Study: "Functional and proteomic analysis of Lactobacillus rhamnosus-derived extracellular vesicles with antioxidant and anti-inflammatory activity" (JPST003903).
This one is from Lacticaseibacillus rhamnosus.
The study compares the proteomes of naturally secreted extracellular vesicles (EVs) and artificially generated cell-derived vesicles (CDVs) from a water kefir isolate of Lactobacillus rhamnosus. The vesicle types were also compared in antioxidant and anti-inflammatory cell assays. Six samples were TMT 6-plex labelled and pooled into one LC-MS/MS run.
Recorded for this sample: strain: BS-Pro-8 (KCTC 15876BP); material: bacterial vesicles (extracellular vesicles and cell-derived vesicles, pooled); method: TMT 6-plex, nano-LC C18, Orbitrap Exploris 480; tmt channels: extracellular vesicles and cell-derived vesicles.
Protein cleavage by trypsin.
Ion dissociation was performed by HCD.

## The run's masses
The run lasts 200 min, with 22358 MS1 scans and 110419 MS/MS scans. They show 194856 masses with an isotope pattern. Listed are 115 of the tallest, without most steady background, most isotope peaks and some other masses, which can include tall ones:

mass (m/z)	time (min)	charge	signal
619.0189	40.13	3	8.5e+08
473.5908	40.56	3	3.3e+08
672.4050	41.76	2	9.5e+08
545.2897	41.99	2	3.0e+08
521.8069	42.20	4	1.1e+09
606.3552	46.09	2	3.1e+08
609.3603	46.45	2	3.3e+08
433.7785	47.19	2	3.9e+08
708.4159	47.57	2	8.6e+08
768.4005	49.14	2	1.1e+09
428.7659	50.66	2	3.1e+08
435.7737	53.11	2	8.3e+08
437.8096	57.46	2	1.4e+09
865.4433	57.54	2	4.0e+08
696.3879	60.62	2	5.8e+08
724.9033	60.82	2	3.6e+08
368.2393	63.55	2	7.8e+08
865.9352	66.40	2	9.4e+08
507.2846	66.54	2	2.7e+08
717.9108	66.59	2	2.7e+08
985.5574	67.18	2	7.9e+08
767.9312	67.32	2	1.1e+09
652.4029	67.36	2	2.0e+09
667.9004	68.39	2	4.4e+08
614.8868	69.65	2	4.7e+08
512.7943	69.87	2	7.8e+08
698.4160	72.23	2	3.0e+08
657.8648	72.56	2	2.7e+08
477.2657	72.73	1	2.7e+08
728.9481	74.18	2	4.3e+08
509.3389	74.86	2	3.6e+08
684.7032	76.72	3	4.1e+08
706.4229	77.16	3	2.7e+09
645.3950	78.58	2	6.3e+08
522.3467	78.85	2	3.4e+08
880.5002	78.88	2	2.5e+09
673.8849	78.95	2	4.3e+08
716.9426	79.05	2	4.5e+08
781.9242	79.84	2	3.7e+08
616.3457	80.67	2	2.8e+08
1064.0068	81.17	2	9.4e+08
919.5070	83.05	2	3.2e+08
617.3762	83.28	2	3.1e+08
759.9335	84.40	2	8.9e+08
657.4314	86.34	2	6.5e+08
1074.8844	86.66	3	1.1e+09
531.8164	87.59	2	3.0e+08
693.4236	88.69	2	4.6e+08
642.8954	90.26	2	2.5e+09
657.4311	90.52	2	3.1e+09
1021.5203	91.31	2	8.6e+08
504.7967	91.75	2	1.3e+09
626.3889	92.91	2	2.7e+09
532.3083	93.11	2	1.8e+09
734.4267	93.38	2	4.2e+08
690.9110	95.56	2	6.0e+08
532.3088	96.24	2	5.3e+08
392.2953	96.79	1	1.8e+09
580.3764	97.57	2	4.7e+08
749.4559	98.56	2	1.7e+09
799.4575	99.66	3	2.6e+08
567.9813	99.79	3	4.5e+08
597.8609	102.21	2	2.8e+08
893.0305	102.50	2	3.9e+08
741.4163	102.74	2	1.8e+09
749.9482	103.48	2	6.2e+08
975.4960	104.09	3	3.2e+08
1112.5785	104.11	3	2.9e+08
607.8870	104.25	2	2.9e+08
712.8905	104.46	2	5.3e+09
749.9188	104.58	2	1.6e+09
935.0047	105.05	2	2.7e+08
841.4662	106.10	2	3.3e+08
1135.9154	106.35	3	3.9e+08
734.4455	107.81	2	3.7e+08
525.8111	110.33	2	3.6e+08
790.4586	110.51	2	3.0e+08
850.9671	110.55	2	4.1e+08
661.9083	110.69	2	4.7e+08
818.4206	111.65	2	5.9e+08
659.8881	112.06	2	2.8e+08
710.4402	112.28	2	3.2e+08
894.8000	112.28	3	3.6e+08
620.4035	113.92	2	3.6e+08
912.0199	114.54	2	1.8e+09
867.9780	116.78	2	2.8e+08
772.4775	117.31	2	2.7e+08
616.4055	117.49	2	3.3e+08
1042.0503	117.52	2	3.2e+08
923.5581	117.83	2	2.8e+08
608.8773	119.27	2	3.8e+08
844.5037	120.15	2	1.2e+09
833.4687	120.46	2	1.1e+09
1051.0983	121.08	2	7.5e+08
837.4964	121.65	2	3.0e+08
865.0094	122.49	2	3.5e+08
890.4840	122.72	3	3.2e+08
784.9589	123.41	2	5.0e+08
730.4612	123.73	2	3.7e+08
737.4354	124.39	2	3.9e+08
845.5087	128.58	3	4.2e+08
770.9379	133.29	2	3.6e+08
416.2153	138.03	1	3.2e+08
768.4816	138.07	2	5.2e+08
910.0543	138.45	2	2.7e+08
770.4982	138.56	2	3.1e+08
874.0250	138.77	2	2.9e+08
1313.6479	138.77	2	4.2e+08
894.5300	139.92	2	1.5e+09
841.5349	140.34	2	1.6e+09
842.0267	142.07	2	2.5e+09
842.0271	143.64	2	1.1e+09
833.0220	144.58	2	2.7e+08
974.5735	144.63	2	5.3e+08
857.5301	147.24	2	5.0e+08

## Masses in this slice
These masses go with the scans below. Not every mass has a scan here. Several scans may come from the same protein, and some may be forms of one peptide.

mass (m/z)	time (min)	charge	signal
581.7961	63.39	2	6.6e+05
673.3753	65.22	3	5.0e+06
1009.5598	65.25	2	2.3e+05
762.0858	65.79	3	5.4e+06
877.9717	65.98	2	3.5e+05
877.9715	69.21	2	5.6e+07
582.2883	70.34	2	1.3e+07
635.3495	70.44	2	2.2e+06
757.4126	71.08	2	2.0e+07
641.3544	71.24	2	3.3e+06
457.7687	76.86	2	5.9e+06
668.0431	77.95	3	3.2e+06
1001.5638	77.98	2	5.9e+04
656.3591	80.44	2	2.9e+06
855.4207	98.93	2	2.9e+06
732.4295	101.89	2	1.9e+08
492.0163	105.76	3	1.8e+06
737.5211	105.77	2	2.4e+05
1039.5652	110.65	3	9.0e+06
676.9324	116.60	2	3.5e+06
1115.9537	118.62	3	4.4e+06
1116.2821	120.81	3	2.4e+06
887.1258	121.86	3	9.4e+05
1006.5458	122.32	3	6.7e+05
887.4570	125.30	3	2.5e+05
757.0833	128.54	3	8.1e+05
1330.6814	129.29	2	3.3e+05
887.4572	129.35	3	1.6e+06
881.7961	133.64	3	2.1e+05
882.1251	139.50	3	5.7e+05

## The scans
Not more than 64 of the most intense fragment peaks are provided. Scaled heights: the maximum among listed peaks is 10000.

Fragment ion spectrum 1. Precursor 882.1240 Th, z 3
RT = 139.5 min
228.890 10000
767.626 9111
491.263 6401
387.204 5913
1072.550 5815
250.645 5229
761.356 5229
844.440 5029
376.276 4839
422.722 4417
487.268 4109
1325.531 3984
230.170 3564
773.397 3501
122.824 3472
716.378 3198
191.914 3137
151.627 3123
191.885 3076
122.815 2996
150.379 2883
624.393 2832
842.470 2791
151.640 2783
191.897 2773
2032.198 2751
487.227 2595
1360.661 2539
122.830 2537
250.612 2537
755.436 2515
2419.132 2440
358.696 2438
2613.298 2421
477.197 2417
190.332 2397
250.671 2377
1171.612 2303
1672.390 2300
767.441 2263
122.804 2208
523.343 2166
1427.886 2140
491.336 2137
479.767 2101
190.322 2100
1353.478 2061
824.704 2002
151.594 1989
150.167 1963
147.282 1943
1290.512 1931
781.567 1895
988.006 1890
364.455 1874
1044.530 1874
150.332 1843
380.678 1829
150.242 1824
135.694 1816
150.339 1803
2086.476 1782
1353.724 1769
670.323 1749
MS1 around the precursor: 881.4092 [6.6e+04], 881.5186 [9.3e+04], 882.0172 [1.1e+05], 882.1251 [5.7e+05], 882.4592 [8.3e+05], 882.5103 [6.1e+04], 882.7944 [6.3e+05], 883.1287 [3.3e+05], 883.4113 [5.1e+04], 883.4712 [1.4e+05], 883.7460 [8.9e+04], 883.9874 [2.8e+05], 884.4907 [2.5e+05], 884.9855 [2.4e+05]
Peptide call: (+229.16)-N(+0.98)GTNVGAIDVISGATDSSMTFK(+229.16), probability 80%; or (+229.16)-NGTN(+0.98)VGAIDVISGATDSSMTFK(+229.16), probability 10%
Source protein: FMN-binding domain-containing protein (BWR10_11045, A0A0E3CLJ0)
Ions assigned (best match):
cleaved tag	230.170
y1	376.276
y2	523.343
y3	624.393
b5	716.378
y4	755.436
b6	773.397
y5	842.470
b7	844.440
y7	1044.530
b9	1072.550
b10	1171.612
b12-H2O	1353.724
y11	1360.661

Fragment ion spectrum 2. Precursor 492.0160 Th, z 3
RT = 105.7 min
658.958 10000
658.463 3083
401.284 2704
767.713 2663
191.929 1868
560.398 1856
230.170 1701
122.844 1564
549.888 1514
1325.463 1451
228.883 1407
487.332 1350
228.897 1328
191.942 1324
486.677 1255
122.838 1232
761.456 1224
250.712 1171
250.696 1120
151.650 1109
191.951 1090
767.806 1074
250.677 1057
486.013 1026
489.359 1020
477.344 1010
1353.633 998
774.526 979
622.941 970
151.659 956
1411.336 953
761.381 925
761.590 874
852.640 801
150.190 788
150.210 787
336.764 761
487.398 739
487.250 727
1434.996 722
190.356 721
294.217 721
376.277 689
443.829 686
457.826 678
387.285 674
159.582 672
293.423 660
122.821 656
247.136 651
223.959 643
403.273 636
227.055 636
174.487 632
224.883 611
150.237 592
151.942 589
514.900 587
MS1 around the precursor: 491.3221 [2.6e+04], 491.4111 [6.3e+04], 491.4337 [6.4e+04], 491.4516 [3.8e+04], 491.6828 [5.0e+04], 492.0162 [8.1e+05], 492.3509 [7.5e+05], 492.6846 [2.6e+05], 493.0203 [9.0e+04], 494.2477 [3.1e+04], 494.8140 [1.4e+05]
Peptide call: (+229.16)-K(+229.16)LTIAIK(+229.16), probability 99%
Source protein: Small ribosomal subunit protein bS18 (rpsR, A0A0D6U8S0)
Ions assigned:
cleaved tag	230.170
b1++	294.217
y1	376.277
b3++	401.284
b4++	457.826
p-H2O+++	486.013
y2	489.359
b6++	549.888
y3	560.398
y5	774.526

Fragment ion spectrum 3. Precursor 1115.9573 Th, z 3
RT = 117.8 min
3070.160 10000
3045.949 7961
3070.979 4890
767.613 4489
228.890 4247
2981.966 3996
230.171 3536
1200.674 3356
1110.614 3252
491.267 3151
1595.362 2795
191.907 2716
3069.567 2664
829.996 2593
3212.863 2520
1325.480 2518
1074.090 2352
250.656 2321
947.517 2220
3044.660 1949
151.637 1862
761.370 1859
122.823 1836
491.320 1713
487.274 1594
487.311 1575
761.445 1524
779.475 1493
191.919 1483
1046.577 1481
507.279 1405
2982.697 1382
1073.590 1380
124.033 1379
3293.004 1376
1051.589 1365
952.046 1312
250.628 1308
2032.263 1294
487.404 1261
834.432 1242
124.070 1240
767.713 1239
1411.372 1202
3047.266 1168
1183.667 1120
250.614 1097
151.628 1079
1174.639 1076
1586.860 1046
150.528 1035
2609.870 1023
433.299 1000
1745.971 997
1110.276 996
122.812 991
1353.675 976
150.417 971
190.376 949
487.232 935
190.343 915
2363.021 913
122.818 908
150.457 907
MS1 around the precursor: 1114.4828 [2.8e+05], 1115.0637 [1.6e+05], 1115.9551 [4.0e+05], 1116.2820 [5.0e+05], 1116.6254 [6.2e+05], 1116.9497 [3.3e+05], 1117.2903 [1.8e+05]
Peptide call: (+229.16)-NYAQQLVQAAQAGDTK(+229.16)PIEVNNTGK(+229.16), probability 90%
Source protein: FMN-binding domain-containing protein (BWR10_11045, A0A0E3CLJ0)
Ions assigned:
cleaved tag	230.171
y2	433.299
b2	507.279
y10++	779.475
y11++	829.996
b5	834.432
b6	947.517
b7	1046.577
b16++	1073.590
b16++ isotope	1074.090
p-NH3+++	1110.276
p-NH3+++ isotope	1110.614
b8	1174.639
y9-NH3	1183.667
y9	1200.674

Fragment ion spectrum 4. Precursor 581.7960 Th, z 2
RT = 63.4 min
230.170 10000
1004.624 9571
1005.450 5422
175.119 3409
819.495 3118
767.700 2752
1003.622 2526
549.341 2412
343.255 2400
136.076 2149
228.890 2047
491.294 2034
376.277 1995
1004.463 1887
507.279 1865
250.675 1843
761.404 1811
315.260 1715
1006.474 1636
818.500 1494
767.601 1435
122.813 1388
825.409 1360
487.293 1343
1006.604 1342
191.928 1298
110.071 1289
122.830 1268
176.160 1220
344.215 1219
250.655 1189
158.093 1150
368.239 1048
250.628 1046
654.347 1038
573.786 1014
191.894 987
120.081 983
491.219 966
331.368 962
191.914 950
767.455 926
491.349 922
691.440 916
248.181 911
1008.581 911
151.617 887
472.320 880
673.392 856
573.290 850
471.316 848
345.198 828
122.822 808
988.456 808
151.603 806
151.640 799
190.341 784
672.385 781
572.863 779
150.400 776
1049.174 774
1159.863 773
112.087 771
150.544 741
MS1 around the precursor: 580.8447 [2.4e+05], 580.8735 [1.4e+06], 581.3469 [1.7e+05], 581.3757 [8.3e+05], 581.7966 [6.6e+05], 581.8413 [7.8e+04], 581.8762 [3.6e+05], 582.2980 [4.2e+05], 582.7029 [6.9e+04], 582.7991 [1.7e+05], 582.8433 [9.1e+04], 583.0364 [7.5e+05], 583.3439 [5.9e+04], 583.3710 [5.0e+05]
Peptide call: (+229.16)-NYFNGYR, probability 55%; or none of these, probability 45%
Source protein: FMN-binding domain-containing protein (BWR10_11045, A0A0E3CLJ0), if the peptide is right
Ions assigned:
immonium R-NH3	112.087
immonium F	120.081
immonium Y	136.076
y1-NH3	158.093
y1	175.119
cleaved tag	230.170
b1	344.215
b2	507.279
p-NH3++	573.290
p-NH3++ isotope	573.786
b3	654.347
b5	825.409

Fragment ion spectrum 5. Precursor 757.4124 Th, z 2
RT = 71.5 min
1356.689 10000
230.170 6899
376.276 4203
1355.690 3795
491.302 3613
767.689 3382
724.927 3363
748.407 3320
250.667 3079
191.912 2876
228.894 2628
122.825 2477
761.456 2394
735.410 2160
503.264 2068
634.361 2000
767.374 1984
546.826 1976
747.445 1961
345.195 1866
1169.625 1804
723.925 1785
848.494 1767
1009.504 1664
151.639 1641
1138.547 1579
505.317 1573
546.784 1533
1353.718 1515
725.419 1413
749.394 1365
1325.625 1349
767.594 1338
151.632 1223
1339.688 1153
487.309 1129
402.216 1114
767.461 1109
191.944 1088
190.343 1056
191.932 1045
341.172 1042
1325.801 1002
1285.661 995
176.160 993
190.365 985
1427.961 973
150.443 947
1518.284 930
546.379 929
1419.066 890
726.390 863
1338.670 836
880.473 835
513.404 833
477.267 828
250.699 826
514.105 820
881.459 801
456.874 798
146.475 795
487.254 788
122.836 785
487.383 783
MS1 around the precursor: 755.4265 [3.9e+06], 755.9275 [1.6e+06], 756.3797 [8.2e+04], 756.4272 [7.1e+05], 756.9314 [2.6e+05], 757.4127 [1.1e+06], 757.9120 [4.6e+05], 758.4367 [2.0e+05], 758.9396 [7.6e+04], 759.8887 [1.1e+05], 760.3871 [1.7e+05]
Peptide call: (+229.16)-DGTYTLEEK(+229.16), probability 99%
Source protein: FMN-binding domain-containing protein (BWR10_11045, A0A0E3CLJ0)
Ions assigned:
cleaved tag	230.170
b1	345.195
y1	376.276
b2	402.216
y2-H2O	487.309
b3	503.264
y2	505.317
y3	634.361
y4	747.445
p-H2O++	748.407
b5	767.374
y5	848.494
b6	880.473
b7	1009.504
b8	1138.547
y8	1169.625

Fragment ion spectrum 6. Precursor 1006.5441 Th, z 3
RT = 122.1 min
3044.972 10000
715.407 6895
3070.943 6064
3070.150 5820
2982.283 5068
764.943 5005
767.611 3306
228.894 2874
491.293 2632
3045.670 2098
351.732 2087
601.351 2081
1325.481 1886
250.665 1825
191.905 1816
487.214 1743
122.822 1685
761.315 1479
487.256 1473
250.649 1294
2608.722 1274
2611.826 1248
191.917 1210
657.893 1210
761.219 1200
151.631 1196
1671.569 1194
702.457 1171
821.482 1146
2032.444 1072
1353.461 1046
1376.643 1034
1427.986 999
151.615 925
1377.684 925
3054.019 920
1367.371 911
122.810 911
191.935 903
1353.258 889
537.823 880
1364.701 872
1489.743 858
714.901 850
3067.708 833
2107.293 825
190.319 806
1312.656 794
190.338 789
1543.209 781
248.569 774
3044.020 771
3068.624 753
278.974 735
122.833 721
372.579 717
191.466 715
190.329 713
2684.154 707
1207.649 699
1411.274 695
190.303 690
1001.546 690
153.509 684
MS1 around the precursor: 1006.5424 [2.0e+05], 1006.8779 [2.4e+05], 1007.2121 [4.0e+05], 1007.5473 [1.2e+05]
Peptide call: (+229.16)-K(+229.16)N(+0.98)GTNVGAIDVISGATDSSM(+15.99)TFK(+229.16), probability 75%; or none of these, probability 25%
Source protein: FMN-binding domain-containing protein (BWR10_11045, A0A0E3CLJ0), if the peptide is right
Ions assigned:
b2++	351.732
b8++	601.351
b9++	657.893
b2	702.457
b10++	715.407
b11++	764.943
b12++	821.482
y11-CH4SO	1312.656
y12	1489.743

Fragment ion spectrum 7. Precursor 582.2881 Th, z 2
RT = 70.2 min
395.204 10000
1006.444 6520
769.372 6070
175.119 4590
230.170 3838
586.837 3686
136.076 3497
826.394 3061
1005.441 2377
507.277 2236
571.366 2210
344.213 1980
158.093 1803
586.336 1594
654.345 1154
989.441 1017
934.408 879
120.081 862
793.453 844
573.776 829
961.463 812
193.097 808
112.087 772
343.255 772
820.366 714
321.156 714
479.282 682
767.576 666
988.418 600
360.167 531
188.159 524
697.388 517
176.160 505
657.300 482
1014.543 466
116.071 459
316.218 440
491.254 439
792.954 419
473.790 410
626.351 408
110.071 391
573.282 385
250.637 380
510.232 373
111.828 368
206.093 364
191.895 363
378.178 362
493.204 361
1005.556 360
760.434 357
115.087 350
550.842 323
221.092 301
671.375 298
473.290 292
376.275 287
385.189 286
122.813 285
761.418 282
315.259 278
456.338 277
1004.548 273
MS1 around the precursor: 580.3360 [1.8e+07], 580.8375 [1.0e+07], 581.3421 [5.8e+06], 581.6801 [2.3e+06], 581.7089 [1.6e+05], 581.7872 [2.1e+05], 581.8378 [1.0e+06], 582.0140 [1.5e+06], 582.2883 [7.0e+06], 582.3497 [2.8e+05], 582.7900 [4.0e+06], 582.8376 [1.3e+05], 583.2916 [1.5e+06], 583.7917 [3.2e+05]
Peptide call: (+229.16)-NYFN(+0.98)GYR, probability 99%
Source protein: FMN-binding domain-containing protein (BWR10_11045, A0A0E3CLJ0)
Ions assigned:
immonium R-NH3	112.087
immonium F	120.081
immonium Y	136.076
y1-NH3	158.093
y1	175.119
GY-CO internal	193.097
GY internal	221.092
cleaved tag	230.170
a1	316.218
y2-NH3	321.156
b1	344.213
y3-NH3	378.178
y3	395.204
a2	479.282
y4-NH3	493.204
b2	507.277
y4	510.232
p-H2O++	573.282
p-NH3++	573.776
a3	626.351
b3	654.345
y5	657.300
b4	769.372
y6	820.366
b5	826.394

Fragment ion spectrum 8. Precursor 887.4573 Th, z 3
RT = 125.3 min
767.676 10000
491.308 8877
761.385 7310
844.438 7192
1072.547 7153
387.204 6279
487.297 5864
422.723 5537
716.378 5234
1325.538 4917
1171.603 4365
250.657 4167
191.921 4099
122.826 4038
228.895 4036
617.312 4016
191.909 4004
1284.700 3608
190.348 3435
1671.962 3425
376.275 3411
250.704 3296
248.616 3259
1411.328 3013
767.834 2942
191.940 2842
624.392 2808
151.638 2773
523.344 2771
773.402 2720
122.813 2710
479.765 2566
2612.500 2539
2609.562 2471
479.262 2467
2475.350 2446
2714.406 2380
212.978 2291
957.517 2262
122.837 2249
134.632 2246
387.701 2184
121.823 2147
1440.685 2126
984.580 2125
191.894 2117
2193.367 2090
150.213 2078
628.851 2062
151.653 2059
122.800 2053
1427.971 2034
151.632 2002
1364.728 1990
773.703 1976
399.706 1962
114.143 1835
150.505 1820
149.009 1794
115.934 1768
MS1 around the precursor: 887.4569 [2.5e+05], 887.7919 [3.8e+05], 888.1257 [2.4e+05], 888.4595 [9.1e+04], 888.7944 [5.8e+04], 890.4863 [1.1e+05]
Peptide call: (+229.16)-N(+0.98)GTNVGAIDVISGATDSSM(+15.99)TFK(+229.16), probability 75%; or (+229.16)-NGTN(+0.98)VGAIDVISGATDSSM(+15.99)TFK(+229.16), probability 20%
Source protein: FMN-binding domain-containing protein (BWR10_11045, A0A0E3CLJ0)
Ions assigned (best match):
y1	376.275
y2	523.344
b4	617.312
y3	624.392
b5	716.378
b6	773.402
b7	844.438
b8	957.517
b9	1072.547
b10	1171.603
b11	1284.700

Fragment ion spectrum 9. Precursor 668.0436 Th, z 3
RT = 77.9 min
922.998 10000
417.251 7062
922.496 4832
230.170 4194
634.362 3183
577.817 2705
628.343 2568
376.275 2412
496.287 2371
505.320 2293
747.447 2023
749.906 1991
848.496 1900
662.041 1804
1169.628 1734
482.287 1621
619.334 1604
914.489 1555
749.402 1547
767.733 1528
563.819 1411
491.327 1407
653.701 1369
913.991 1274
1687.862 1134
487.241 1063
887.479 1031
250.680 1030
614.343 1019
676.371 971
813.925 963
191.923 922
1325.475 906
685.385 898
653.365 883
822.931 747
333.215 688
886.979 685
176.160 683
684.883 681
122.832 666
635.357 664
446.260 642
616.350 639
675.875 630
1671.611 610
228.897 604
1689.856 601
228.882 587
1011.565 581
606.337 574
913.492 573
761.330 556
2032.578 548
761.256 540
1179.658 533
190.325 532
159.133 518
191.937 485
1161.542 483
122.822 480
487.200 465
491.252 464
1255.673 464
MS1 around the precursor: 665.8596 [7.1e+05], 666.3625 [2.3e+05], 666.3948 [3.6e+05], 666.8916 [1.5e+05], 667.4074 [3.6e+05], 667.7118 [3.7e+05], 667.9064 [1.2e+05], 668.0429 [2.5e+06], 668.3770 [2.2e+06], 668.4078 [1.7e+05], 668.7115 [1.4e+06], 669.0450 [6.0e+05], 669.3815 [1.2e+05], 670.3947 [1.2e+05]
Against scan 5, this peptide measures about 488.30 Da heavier. Shared peaks include that scan's y1, y2, y3, y4, y5 and y8. Moved by the same mass: scan 5's b5 to 1255.673 (b7 here).
Peptide call: (+229.16)-MK(+229.16)DGTYTLEEK(+229.16), probability 99%
Source protein: FMN-binding domain-containing protein (BWR10_11045, A0A0E3CLJ0)
Ions assigned:
cleaved tag	230.170
a1	333.215
y1	376.275
b3++	417.251
b5++	496.287
y2	505.320
b6++	577.817
y3-H2O	616.350
b7-H2O++	619.334
b7++	628.343
y3	634.362
p-H2O+++	662.041
b8-H2O++	675.875
b8-NH3++	676.371
b8++	684.883
b8++ isotope	685.385
y4	747.447
b9++	749.402
b9++ isotope	749.906
b10++	813.925
y5	848.496
y6	1011.565
y8	1169.628
b7	1255.673

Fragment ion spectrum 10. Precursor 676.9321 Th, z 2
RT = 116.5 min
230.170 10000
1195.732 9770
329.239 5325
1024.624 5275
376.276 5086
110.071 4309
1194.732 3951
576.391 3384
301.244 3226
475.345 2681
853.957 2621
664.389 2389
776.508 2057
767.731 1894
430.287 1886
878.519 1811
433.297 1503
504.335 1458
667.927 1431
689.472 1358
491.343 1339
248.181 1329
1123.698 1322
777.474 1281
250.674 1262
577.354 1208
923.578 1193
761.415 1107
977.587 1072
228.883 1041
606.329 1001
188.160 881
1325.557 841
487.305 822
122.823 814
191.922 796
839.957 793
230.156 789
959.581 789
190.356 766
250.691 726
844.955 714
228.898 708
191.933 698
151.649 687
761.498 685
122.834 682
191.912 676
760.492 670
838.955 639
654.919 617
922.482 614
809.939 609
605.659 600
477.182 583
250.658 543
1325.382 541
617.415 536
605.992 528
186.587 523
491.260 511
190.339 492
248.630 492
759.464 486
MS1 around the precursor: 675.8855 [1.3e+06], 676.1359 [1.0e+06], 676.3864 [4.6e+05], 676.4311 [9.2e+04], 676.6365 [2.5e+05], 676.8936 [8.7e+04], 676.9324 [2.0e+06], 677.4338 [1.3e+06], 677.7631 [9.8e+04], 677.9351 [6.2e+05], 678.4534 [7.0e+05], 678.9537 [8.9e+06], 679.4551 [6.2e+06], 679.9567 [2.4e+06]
Peptide call: (+229.16)-VTFSITVK(+229.16), probability 99%
Source protein: FMN-binding domain-containing protein (BWR10_11045, A0A0E3CLJ0)
Ions assigned:
cleaved tag	230.170
a1	301.244
b1	329.239
y1	376.276
b2	430.287
y2	475.345
y3	576.391
b3	577.354
b4	664.389
p-H2O++	667.927
y4	689.472
b5-H2O	759.464
y5	776.508
b5	777.474
b6	878.519
y6	923.578
b7-H2O	959.581
b7	977.587
y7	1024.624

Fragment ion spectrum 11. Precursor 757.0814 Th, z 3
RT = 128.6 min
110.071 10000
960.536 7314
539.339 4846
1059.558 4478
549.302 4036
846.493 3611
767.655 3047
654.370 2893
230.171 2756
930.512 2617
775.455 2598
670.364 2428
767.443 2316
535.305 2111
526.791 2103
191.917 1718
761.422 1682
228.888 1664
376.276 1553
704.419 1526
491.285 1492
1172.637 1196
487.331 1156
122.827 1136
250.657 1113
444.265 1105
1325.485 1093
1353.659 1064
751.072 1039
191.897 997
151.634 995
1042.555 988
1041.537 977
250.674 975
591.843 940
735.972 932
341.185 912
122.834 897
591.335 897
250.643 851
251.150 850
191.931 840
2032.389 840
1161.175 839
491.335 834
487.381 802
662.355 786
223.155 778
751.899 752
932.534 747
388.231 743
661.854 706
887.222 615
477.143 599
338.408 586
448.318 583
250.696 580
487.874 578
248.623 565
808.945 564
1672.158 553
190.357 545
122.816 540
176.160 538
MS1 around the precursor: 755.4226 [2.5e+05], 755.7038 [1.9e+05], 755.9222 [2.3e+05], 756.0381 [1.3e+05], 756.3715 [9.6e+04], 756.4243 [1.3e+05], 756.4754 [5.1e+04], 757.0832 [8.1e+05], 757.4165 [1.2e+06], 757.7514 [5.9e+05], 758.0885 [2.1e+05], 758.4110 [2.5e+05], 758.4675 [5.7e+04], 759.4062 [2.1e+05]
Peptide call: (+229.16)-VDFIAANHIEYIDYK(+229.16), probability 99%
Source protein: Small ribosomal subunit protein bS18 (rpsR, A0A0D6U8S0)
Ions assigned:
immonium H	110.071
HI-CO internal	223.155
cleaved tag	230.171
HI internal	251.150
y1	376.276
b2	444.265
y2	539.339
b8++	549.302
b3	591.335
y3	654.370
b10-NH3++	661.854
b10-NH3++ isotope	662.355
b10++	670.364
b4	704.419
p-H2O+++	751.072
b11++	751.899
y4	767.443
b5	775.455
b6	846.493
y5	930.512
b7	960.536
y6-H2O	1041.537
y6	1059.558
y7	1172.637

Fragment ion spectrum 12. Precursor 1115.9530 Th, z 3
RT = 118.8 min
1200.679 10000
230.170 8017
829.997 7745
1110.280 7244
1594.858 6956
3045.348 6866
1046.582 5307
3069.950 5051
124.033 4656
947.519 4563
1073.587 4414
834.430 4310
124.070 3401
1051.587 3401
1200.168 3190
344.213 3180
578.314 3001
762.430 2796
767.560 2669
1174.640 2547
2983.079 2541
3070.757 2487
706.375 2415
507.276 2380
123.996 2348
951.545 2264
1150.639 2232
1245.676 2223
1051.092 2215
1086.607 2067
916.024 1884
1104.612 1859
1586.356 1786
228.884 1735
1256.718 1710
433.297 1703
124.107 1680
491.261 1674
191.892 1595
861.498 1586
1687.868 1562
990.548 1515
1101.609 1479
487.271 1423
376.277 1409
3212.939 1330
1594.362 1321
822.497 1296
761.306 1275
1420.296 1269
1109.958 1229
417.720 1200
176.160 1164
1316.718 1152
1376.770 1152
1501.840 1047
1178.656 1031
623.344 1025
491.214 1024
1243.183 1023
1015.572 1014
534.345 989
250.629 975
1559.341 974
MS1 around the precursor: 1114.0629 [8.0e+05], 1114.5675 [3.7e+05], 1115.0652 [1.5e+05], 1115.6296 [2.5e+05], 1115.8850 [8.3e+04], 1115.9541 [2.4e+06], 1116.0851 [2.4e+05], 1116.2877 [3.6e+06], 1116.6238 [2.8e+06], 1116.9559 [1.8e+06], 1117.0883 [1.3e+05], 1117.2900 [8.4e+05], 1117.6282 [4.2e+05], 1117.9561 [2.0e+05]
Same precursor as scan 3. Recurring here: scan 3's b5, b6, b7, b8, b16++, y2, y9 and y11++.
Peptide call: (+229.16)-NYAQQLVQAAQAGDTK(+229.16)PIEVNNTGK(+229.16), probability 99%
Source protein: FMN-binding domain-containing protein (BWR10_11045, A0A0E3CLJ0)
Ions assigned:
cleaved tag	230.170
b1	344.213
y1	376.277
y2	433.297
b2	507.276
y3	534.345
b3	578.314
b4	706.375
y5	762.430
y11++	829.997
b5	834.430
y6	861.498
y13++	916.024
b6	947.519
y14++	951.545
y7	990.548
y15++	1015.572
b7	1046.582
y16++	1051.092
y16++ isotope	1051.587
b16++	1073.587
y17++	1086.607
p-H2O+++	1109.958
p-NH3+++	1110.280
y18++	1150.639
b8	1174.640
b18++	1178.656
y19++	1200.168
y9	1200.679
b19++	1243.183
b9	1245.676
y20++	1256.718
b10	1316.718
y23++	1420.296
y24++	1501.840
b14	1687.868

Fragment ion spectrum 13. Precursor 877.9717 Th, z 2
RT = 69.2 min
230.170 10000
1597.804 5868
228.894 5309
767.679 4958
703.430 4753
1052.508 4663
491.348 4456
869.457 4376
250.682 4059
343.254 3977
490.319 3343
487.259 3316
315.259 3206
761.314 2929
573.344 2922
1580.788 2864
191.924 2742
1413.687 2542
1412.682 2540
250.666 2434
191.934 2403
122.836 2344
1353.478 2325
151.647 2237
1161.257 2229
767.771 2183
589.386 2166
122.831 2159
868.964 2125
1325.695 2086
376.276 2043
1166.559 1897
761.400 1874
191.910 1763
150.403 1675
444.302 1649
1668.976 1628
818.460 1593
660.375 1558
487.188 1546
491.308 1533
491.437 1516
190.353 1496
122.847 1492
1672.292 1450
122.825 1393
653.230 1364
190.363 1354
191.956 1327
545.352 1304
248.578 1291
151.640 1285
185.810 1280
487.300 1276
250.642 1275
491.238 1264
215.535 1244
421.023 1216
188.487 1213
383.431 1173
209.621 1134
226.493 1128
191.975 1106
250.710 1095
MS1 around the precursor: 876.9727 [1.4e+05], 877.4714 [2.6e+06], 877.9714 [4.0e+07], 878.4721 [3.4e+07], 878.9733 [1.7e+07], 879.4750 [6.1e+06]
Peptide call: (+229.16)-ITESNYDNVNK(+229.16), probability 99%
Source protein: FMN-binding domain-containing protein (BWR10_11045, A0A0E3CLJ0)
Ions assigned:
cleaved tag	230.170
a1	315.259
b1	343.254
y1	376.276
b2	444.302
y2	490.319
a3	545.352
b3	573.344
y3	589.386
b4	660.375
y4	703.430
y5	818.460
p-H2O++	868.964
p-NH3++	869.457
b7	1052.508
b8	1166.559
y10	1412.682
y10 isotope	1413.687

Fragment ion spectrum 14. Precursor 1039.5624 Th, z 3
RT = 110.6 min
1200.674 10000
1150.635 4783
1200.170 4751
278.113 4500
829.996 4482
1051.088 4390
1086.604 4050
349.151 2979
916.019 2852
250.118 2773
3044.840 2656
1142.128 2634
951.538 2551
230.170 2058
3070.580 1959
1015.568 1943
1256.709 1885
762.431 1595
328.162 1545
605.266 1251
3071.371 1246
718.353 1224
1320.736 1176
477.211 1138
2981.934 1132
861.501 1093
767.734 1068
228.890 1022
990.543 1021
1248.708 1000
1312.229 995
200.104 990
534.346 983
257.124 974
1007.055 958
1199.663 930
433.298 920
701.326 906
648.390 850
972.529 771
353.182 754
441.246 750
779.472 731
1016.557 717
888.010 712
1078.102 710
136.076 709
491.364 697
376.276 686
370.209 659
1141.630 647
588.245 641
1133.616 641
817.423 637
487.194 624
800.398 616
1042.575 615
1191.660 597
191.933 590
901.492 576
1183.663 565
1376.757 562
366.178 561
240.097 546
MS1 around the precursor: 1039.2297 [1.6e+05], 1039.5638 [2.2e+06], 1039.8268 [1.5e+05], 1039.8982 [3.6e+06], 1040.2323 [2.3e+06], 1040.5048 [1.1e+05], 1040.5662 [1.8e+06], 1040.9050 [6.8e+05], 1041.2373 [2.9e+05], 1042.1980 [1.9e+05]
Relative to scan 12, the neutral mass is about 229.17 Da lighter. The peaks in common include that scan's y13++, y14++, y15++, y16++, y17++, y18++, y19++ and y20++. Shifted by that mass: that scan's b3 to 349.151, b4 to 477.211, b5 to 605.266, b6 to 718.353, b7 to 817.423.
Peptide call: NYAQQLVQAAQAGDTK(+229.16)PIEVNNTGK(+229.16), probability 99%
Source protein: FMN-binding domain-containing protein (BWR10_11045, A0A0E3CLJ0)
Ions assigned:
immonium Y	136.076
AQ internal	200.104
cleaved tag	230.170
a2	250.118
QQ internal	257.124
b2	278.113
AQQ internal	328.162
b3	349.151
QQL internal	370.209
y1	376.276
y2	433.298
AQQL internal	441.246
b4	477.211
y3	534.346
b5-NH3	588.245
b5	605.266
y4	648.390
b6-NH3	701.326
b6	718.353
y5	762.431
y10++	779.472
b7-NH3	800.398
b7	817.423
y11++	829.996
y6	861.501
y13++	916.019
y14++	951.538
y7-H2O	972.529
y7	990.543
y15-NH3++	1007.055
y15++	1015.568
y16-NH3++	1042.575
y16++	1051.088
y17++	1086.604
y18-H2O++	1141.630
y18-NH3++	1142.128
y18++	1150.635
y9-NH3	1183.663
y19-NH3++	1191.660
y19++	1200.170
y9	1200.674
y20++	1256.709
y21-NH3++	1312.229
y21++	1320.736

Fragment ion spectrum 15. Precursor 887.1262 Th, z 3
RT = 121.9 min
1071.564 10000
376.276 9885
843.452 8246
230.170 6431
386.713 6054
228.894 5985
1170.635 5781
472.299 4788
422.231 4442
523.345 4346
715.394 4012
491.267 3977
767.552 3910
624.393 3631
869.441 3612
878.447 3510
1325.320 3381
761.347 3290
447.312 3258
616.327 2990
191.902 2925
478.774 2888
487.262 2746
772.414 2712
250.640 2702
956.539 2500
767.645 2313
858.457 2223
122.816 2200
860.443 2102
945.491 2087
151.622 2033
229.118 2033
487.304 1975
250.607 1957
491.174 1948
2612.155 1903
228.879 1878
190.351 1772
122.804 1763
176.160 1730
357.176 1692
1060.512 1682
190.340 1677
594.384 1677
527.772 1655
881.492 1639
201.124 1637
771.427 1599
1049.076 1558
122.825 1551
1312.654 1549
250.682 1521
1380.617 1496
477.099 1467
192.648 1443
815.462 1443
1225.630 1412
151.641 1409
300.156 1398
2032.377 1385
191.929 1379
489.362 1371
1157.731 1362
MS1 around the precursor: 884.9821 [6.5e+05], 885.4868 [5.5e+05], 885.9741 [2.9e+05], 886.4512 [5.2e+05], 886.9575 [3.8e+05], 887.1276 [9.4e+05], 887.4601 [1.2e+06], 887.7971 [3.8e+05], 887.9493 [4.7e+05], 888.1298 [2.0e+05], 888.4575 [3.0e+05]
Peptide call: (+229.16)-NGTNVGAIDVISGATDSSM(+15.99)TFK(+229.16), probability 99%
Source protein: FMN-binding domain-containing protein (BWR10_11045, A0A0E3CLJ0)
Ions assigned:
cleaved tag	230.170
AID internal	300.156
GAID internal	357.176
y1	376.276
y2	523.345
b4	616.327
y3	624.393
b5	715.394
y4	771.427
b6	772.414
a7	815.462
b7	843.452
y5	858.457
y6-CH4SO	881.492
y6	945.491
b8	956.539
y7	1060.512
b9	1071.564
b10	1170.635
y10-CH4SO	1225.630
y11-CH4SO	1312.654

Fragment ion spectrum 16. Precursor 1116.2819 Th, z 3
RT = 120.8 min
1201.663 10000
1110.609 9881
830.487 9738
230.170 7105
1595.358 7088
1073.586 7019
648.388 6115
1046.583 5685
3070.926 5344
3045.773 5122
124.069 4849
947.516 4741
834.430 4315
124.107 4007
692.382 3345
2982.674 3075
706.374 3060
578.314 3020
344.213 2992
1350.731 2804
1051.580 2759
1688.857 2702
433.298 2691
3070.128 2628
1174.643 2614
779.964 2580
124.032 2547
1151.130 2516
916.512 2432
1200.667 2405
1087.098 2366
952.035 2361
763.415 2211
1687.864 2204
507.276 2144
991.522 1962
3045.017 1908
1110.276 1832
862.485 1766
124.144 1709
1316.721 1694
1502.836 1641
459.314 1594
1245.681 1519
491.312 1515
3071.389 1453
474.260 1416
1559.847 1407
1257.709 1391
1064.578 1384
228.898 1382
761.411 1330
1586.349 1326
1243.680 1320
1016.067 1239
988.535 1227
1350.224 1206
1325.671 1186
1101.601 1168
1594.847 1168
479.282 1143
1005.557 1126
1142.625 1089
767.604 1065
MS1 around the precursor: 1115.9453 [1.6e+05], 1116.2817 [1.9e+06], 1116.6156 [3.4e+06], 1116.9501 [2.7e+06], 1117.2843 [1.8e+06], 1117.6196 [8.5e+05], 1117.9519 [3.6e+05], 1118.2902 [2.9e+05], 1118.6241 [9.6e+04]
Compared with scan 3, this peptide measures about 0.97 Da heavier. Shared peaks include scan 3's b2, b5, b6, b7, b8, b16++ and y2. Shifted by that mass, divided by the ion's charge: scan 3's y9 to 1201.663, y10++ to 779.964, y11++ to 830.487.
Peptide call: (+229.16)-NYAQQLVQAAQAGDTK(+229.16)PIEVN(+0.98)NTGK(+229.16), probability 99%
Source protein: FMN-binding domain-containing protein (BWR10_11045, A0A0E3CLJ0)
Ions assigned:
cleaved tag	230.170
b1	344.213
y2	433.298
TK(+229.16) internal	459.314
a2	479.282
b2	507.276
b3	578.314
y4	648.388
b4	706.374
y5	763.415
y10++	779.964
y11++	830.487
b5	834.430
y6	862.485
y13++	916.512
b6	947.516
y14++	952.035
y7	991.522
y15++	1016.067
b7	1046.583
y16++	1051.580
b16-H2O++	1064.578
b16++	1073.586
y17++	1087.098
p-H2O+++	1110.276
p-NH3+++	1110.609
y18-NH3++	1142.625
y18++	1151.130
b8	1174.643
y19++	1200.667
y9	1201.663
b9	1245.681
b10	1316.721
b21++	1350.224
b21++ isotope	1350.731
b14	1687.864
b14 isotope	1688.857

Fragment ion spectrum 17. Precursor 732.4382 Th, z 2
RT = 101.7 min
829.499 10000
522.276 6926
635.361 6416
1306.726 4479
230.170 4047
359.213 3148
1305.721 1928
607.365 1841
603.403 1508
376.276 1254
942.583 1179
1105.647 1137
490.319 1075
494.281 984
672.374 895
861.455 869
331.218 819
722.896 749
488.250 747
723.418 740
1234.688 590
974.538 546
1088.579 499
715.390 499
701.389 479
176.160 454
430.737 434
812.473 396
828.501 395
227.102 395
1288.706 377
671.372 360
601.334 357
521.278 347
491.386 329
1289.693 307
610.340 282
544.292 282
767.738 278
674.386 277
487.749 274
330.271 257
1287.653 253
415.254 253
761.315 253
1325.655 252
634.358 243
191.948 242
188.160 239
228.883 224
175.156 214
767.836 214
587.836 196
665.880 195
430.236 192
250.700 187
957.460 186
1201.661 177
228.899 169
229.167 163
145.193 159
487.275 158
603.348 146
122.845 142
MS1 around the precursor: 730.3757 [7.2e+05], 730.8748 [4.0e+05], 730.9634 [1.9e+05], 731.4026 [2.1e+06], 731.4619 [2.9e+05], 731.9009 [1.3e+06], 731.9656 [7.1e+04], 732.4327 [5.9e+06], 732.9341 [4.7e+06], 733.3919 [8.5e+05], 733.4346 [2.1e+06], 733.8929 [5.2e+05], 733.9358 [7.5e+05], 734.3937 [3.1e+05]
Peptide call: (+229.16)-EYIPELNK(+229.16), probability 90%
Source protein: FMN-binding domain-containing protein (BWR10_11045, A0A0E3CLJ0)
Ions assigned:
PE internal	227.102
cleaved tag	230.170
a1	331.218
b1	359.213
y1	376.276
y5++	415.254
y2	490.319
a2	494.281
b2	522.276
y3	603.403
a3	607.365
b3	635.361
p-H2O++	723.418
y5-NH3	812.473
y5	829.499
b5	861.455
y6	942.583
b6	974.538
b7	1088.579
y7	1105.647

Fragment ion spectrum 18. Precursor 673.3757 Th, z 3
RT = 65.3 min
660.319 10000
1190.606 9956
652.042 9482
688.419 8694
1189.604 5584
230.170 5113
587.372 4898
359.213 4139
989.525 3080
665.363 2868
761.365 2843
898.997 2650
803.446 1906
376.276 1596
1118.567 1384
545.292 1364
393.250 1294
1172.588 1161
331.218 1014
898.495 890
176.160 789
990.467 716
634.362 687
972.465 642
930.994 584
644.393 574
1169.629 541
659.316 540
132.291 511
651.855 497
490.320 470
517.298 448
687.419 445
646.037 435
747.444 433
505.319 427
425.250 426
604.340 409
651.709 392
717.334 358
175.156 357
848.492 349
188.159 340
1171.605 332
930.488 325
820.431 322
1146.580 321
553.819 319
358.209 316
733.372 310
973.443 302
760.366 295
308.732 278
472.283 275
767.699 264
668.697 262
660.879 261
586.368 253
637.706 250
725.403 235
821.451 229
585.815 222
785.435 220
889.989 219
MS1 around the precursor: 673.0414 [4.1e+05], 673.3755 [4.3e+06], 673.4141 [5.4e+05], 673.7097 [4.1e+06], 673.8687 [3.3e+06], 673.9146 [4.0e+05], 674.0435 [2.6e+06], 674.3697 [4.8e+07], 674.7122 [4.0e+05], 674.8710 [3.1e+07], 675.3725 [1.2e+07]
Compared with scan 9, this peptide measures about 16.00 Da heavier. Recurring here: that scan's y1, y2, y3, y4, y5 and y8. Moved by the same mass, divided by the ion's charge: that scan's b3++ to 425.250, b6++ to 585.815.
Peptide call: (+229.16)-M(+15.99)K(+229.16)DGTYTLEEK(+229.16), probability 90%
Source protein: FMN-binding domain-containing protein (BWR10_11045, A0A0E3CLJ0)
Ions assigned:
cleaved tag	230.170
y1	376.276
b3++	425.250
y2	505.319
b6++	585.815
y3	634.362
p-CH4SO+++	652.042
y4	747.444
y10++	821.451
y5	848.492
y8	1169.629
Further peaks fit a co-eluting peptide: (+229.16)-EWDTPNK(+229.16) [z=2] - y2 490.320, b2 545.292, y3 587.372, b3 660.319, y4 688.419, b4 761.365, y5 803.446, b6 972.465, y6 989.525

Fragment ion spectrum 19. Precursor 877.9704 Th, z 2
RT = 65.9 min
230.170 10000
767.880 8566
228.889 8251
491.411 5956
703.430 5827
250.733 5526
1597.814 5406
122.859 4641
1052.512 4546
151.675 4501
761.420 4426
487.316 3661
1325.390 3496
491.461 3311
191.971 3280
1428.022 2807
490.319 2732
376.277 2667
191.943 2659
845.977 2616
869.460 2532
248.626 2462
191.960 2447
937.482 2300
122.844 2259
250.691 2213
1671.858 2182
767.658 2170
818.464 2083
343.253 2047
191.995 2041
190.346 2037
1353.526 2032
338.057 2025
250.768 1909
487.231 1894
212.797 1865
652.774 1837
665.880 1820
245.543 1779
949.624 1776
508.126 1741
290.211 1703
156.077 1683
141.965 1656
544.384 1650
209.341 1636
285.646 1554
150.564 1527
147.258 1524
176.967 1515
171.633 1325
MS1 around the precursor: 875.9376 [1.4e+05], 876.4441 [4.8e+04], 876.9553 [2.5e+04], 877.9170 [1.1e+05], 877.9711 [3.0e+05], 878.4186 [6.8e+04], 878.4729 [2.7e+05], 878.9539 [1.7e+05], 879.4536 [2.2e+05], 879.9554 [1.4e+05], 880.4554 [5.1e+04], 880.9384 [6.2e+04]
Same precursor as scan 13, but 3 min earlier. The peaks in common include that scan's b1, b7, y1, y2, y4 and y5.
Peptide call: (+229.16)-ITESNYDNVNK(+229.16), probability 99%
Source protein: FMN-binding domain-containing protein (BWR10_11045, A0A0E3CLJ0)
Ions assigned:
cleaved tag	230.170
b1	343.253
y1	376.277
y2	490.319
y4	703.430
y5	818.464
p-NH3++	869.460
b6	937.482
b7	1052.512

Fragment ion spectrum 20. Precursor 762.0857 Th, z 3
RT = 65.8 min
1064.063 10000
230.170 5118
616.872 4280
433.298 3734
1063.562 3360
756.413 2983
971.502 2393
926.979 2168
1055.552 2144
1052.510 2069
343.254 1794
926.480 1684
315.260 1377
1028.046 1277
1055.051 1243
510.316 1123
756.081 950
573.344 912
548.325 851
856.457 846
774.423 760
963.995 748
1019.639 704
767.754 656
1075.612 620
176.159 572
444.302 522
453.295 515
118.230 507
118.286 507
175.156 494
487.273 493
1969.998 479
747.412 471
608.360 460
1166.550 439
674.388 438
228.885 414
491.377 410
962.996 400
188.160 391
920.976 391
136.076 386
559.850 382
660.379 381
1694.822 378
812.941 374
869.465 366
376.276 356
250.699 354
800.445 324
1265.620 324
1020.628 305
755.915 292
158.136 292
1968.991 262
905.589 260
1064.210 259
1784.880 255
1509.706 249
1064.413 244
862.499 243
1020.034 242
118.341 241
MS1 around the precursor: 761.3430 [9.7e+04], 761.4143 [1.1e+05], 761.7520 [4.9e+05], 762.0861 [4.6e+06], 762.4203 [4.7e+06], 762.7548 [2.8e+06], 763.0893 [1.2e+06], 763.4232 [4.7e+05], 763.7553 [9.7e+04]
Against scan 13, this peptide measures about 529.31 Da heavier. Recurring here: scan 13's b1, b2, b3, b4, b7, b8 and y1.
Peptide call: (+229.16)-ITESNYDNVNK(+229.16)DGK(+229.16), probability 99%
Source protein: FMN-binding domain-containing protein (BWR10_11045, A0A0E3CLJ0)
Ions assigned:
immonium Y	136.076
cleaved tag	230.170
a1	315.260
b1	343.254
y1	376.276
y2	433.298
b2	444.302
y4++	453.295
y5++	510.316
y3	548.325
y6++	559.850
b3	573.344
y7-NH3++	608.360
y7++	616.872
b4	660.379
y8++	674.388
y9-NH3++	747.412
y9++	755.915
p-H2O+++	756.081
p-NH3+++	756.413
b5	774.423
y10++	812.941
y11++	856.457
y4	905.589
y12++	920.976
b12++	926.480
b12++ isotope	926.979
y13-NH3++	962.996
y13++	971.502
b7	1052.510
b8	1166.550
b9	1265.620

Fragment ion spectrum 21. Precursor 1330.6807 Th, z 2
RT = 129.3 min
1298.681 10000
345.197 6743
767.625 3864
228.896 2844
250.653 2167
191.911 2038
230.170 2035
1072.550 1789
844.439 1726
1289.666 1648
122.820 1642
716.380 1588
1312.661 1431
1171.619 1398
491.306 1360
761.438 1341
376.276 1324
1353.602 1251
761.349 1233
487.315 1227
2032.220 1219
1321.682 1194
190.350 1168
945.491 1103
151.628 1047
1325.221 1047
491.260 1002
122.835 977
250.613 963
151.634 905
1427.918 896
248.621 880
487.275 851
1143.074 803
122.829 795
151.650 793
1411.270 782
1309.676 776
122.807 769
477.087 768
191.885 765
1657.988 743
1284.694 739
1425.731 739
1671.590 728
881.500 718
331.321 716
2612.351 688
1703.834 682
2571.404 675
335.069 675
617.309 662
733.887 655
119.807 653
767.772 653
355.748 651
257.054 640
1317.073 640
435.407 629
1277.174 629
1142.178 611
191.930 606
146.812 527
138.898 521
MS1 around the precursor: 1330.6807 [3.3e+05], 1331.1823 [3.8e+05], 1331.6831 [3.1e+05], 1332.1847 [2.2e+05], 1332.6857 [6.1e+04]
Compared with scan 15, the neutral mass is about 0.99 Da heavier. Shared peaks include scan 15's y1 and y6. Shifted by that mass: scan 15's b4 to 617.309, b5 to 716.380, b7 to 844.439, b9 to 1072.550, b10 to 1171.619.
Peptide call: (+229.16)-N(+0.98)GTNVGAIDVISGATDSSM(+15.99)TFK(+229.16), probability 90%
Source protein: FMN-binding domain-containing protein (BWR10_11045, A0A0E3CLJ0)
Ions assigned:
cleaved tag	230.170
b1	345.197
y1	376.276
b4	617.309
b5	716.380
b7	844.439
y6	945.491
b9	1072.550
b10	1171.619
b11	1284.694
p-CH4SO++	1298.681
y11-CH4SO	1312.661
p-H2O++	1321.682
y14	1703.834

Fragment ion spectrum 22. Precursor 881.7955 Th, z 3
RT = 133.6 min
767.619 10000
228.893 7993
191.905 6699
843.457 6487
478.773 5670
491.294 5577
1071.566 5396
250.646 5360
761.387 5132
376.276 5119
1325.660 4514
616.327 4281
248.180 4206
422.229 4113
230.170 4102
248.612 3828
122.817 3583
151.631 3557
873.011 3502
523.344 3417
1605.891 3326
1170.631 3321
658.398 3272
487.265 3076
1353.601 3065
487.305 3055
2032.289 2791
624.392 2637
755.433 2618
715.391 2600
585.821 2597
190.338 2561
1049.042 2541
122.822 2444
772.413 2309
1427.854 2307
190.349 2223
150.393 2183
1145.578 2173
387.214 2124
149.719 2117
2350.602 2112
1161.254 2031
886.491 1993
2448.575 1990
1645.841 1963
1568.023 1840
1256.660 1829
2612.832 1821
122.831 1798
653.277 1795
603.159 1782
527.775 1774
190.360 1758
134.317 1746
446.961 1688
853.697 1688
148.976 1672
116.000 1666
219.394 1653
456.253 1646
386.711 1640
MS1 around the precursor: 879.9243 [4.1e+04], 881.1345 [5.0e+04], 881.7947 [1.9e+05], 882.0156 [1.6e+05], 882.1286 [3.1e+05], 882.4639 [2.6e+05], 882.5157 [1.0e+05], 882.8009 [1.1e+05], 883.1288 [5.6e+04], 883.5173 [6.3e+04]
Against scan 15, the neutral mass is about 15.99 Da lighter. The peaks in common include scan 15's b5, b6, b7, b9, b10, y1, y2 and y3. Moved by the same mass: that scan's y4 to 755.433.
Peptide call: (+229.16)-NGTNVGAIDVISGATDSSMTFK(+229.16), probability 99%
Source protein: FMN-binding domain-containing protein (BWR10_11045, A0A0E3CLJ0)
Ions assigned:
cleaved tag	230.170
y1	376.276
y6-H2O++	456.253
y2	523.344
b4	616.327
y3	624.392
b5	715.391
y4	755.433
b6	772.413
b7	843.457
b9	1071.566
y8	1145.578
b10	1170.631

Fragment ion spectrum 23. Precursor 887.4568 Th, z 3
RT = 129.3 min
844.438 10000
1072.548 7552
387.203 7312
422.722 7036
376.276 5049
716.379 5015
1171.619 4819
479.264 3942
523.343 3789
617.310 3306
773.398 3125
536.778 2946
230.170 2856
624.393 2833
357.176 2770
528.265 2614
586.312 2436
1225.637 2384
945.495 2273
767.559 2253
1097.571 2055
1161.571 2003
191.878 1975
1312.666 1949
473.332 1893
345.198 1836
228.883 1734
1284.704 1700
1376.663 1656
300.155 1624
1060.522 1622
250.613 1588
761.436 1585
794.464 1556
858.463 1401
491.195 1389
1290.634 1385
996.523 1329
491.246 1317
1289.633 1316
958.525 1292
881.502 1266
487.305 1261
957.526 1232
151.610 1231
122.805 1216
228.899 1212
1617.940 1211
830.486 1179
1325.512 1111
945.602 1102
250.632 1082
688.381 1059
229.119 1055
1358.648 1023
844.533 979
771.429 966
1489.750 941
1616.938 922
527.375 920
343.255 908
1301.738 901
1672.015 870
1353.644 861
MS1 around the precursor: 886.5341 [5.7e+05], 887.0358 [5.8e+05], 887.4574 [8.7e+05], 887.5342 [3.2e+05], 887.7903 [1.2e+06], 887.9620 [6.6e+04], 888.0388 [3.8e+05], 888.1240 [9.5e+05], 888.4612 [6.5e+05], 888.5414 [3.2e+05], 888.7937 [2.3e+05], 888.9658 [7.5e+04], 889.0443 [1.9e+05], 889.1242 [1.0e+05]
Same neutral mass as scan 21, at another charge and at about the same time. Shared peaks include scan 21's b4, b5, b7, b9, b10, b11, y1 and y6.
Peptide call: (+229.16)-N(+0.98)GTNVGAIDVISGATDSSM(+15.99)TFK(+229.16), probability 95%
Source protein: FMN-binding domain-containing protein (BWR10_11045, A0A0E3CLJ0)
Ions assigned:
ID internal	229.119
cleaved tag	230.170
AID internal	300.155
b1	345.198
GAID internal	357.176
y1	376.276
y2	523.343
b4	617.310
y3	624.393
a5	688.381
b5	716.379
y4	771.429
b6	773.398
y5-CH4SO	794.464
b7	844.438
y5	858.463
y6	945.495
b8	957.526
b8 isotope	958.525
y7-CH4SO	996.523
y7	1060.522
b9	1072.548
y8-CH4SO	1097.571
y8	1161.571
b10	1171.619
y10-CH4SO	1225.637
b11	1284.704
y10	1289.633
y10 isotope	1290.634
y11-CH4SO	1312.666
y11-H2O	1358.648
y11	1376.663
y12	1489.750

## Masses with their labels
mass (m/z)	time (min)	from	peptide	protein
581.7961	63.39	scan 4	(+229.16)-NYFNGYR (uncertain)	FMN-binding domain-containing protein (A0A0E3CLJ0), if the peptide is right
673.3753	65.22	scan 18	(+229.16)-M(+15.99)K(+229.16)DGTYTLEEK(+229.16)	FMN-binding domain-containing protein (A0A0E3CLJ0)
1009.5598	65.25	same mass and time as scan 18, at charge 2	(+229.16)-M(+15.99)K(+229.16)DGTYTLEEK(+229.16)	FMN-binding domain-containing protein (A0A0E3CLJ0)
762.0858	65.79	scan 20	(+229.16)-ITESNYDNVNK(+229.16)DGK(+229.16)	FMN-binding domain-containing protein (A0A0E3CLJ0)
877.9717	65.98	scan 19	(+229.16)-ITESNYDNVNK(+229.16)	FMN-binding domain-containing protein (A0A0E3CLJ0)
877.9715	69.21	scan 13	(+229.16)-ITESNYDNVNK(+229.16)	FMN-binding domain-containing protein (A0A0E3CLJ0)
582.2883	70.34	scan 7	(+229.16)-NYFN(+0.98)GYR	FMN-binding domain-containing protein (A0A0E3CLJ0)
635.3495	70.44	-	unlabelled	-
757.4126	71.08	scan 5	(+229.16)-DGTYTLEEK(+229.16)	FMN-binding domain-containing protein (A0A0E3CLJ0)
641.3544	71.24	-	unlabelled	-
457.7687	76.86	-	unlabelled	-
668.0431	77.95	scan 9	(+229.16)-MK(+229.16)DGTYTLEEK(+229.16)	FMN-binding domain-containing protein (A0A0E3CLJ0)
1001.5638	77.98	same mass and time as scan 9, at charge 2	(+229.16)-MK(+229.16)DGTYTLEEK(+229.16)	FMN-binding domain-containing protein (A0A0E3CLJ0)
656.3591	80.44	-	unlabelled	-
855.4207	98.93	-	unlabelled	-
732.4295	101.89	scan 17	(+229.16)-EYIPELNK(+229.16)	FMN-binding domain-containing protein (A0A0E3CLJ0)
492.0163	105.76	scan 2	(+229.16)-K(+229.16)LTIAIK(+229.16)	rpsR
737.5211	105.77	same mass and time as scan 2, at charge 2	(+229.16)-K(+229.16)LTIAIK(+229.16)	rpsR
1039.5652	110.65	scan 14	NYAQQLVQAAQAGDTK(+229.16)PIEVNNTGK(+229.16)	FMN-binding domain-containing protein (A0A0E3CLJ0)
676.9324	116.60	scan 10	(+229.16)-VTFSITVK(+229.16)	FMN-binding domain-containing protein (A0A0E3CLJ0)
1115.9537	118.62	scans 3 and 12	(+229.16)-NYAQQLVQAAQAGDTK(+229.16)PIEVNNTGK(+229.16)	FMN-binding domain-containing protein (A0A0E3CLJ0)
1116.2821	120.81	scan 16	(+229.16)-NYAQQLVQAAQAGDTK(+229.16)PIEVN(+0.98)NTGK(+229.16)	FMN-binding domain-containing protein (A0A0E3CLJ0)
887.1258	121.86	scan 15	(+229.16)-NGTNVGAIDVISGATDSSM(+15.99)TFK(+229.16)	FMN-binding domain-containing protein (A0A0E3CLJ0)
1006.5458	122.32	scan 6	(+229.16)-K(+229.16)N(+0.98)GTNVGAIDVISGATDSSM(+15.99)TFK(+229.16) (uncertain)	FMN-binding domain-containing protein (A0A0E3CLJ0), if the peptide is right
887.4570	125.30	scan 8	(+229.16)-N(+0.98)GTNVGAIDVISGATDSSM(+15.99)TFK(+229.16) (site uncertain)	FMN-binding domain-containing protein (A0A0E3CLJ0)
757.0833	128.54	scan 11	(+229.16)-VDFIAANHIEYIDYK(+229.16)	rpsR
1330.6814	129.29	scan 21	(+229.16)-N(+0.98)GTNVGAIDVISGATDSSM(+15.99)TFK(+229.16)	FMN-binding domain-containing protein (A0A0E3CLJ0)
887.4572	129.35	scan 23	(+229.16)-N(+0.98)GTNVGAIDVISGATDSSM(+15.99)TFK(+229.16)	FMN-binding domain-containing protein (A0A0E3CLJ0)
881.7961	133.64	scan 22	(+229.16)-NGTNVGAIDVISGATDSSMTFK(+229.16)	FMN-binding domain-containing protein (A0A0E3CLJ0)
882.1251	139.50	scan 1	(+229.16)-N(+0.98)GTNVGAIDVISGATDSSMTFK(+229.16) (site uncertain)	FMN-binding domain-containing protein (A0A0E3CLJ0)

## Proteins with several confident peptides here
- Scans 1, 3, 5, 7, 8, 9, 10, 12, 13, 14, 15, 16, 17, 18, 19, 20, 21, 22 and 23: 9 peptides of FMN-binding domain-containing protein (BWR10_11045, A0A0E3CLJ0). These scans cover residues 121-128, 133-205 and 209-222 of its 302 residues. Scans 4 and 6 may belong here too.
- Scans 2 and 11: 2 peptides of Small ribosomal subunit protein bS18 (rpsR, A0A0D6U8S0). These scans cover residues 14-28 and 58-64 of its 78 residues.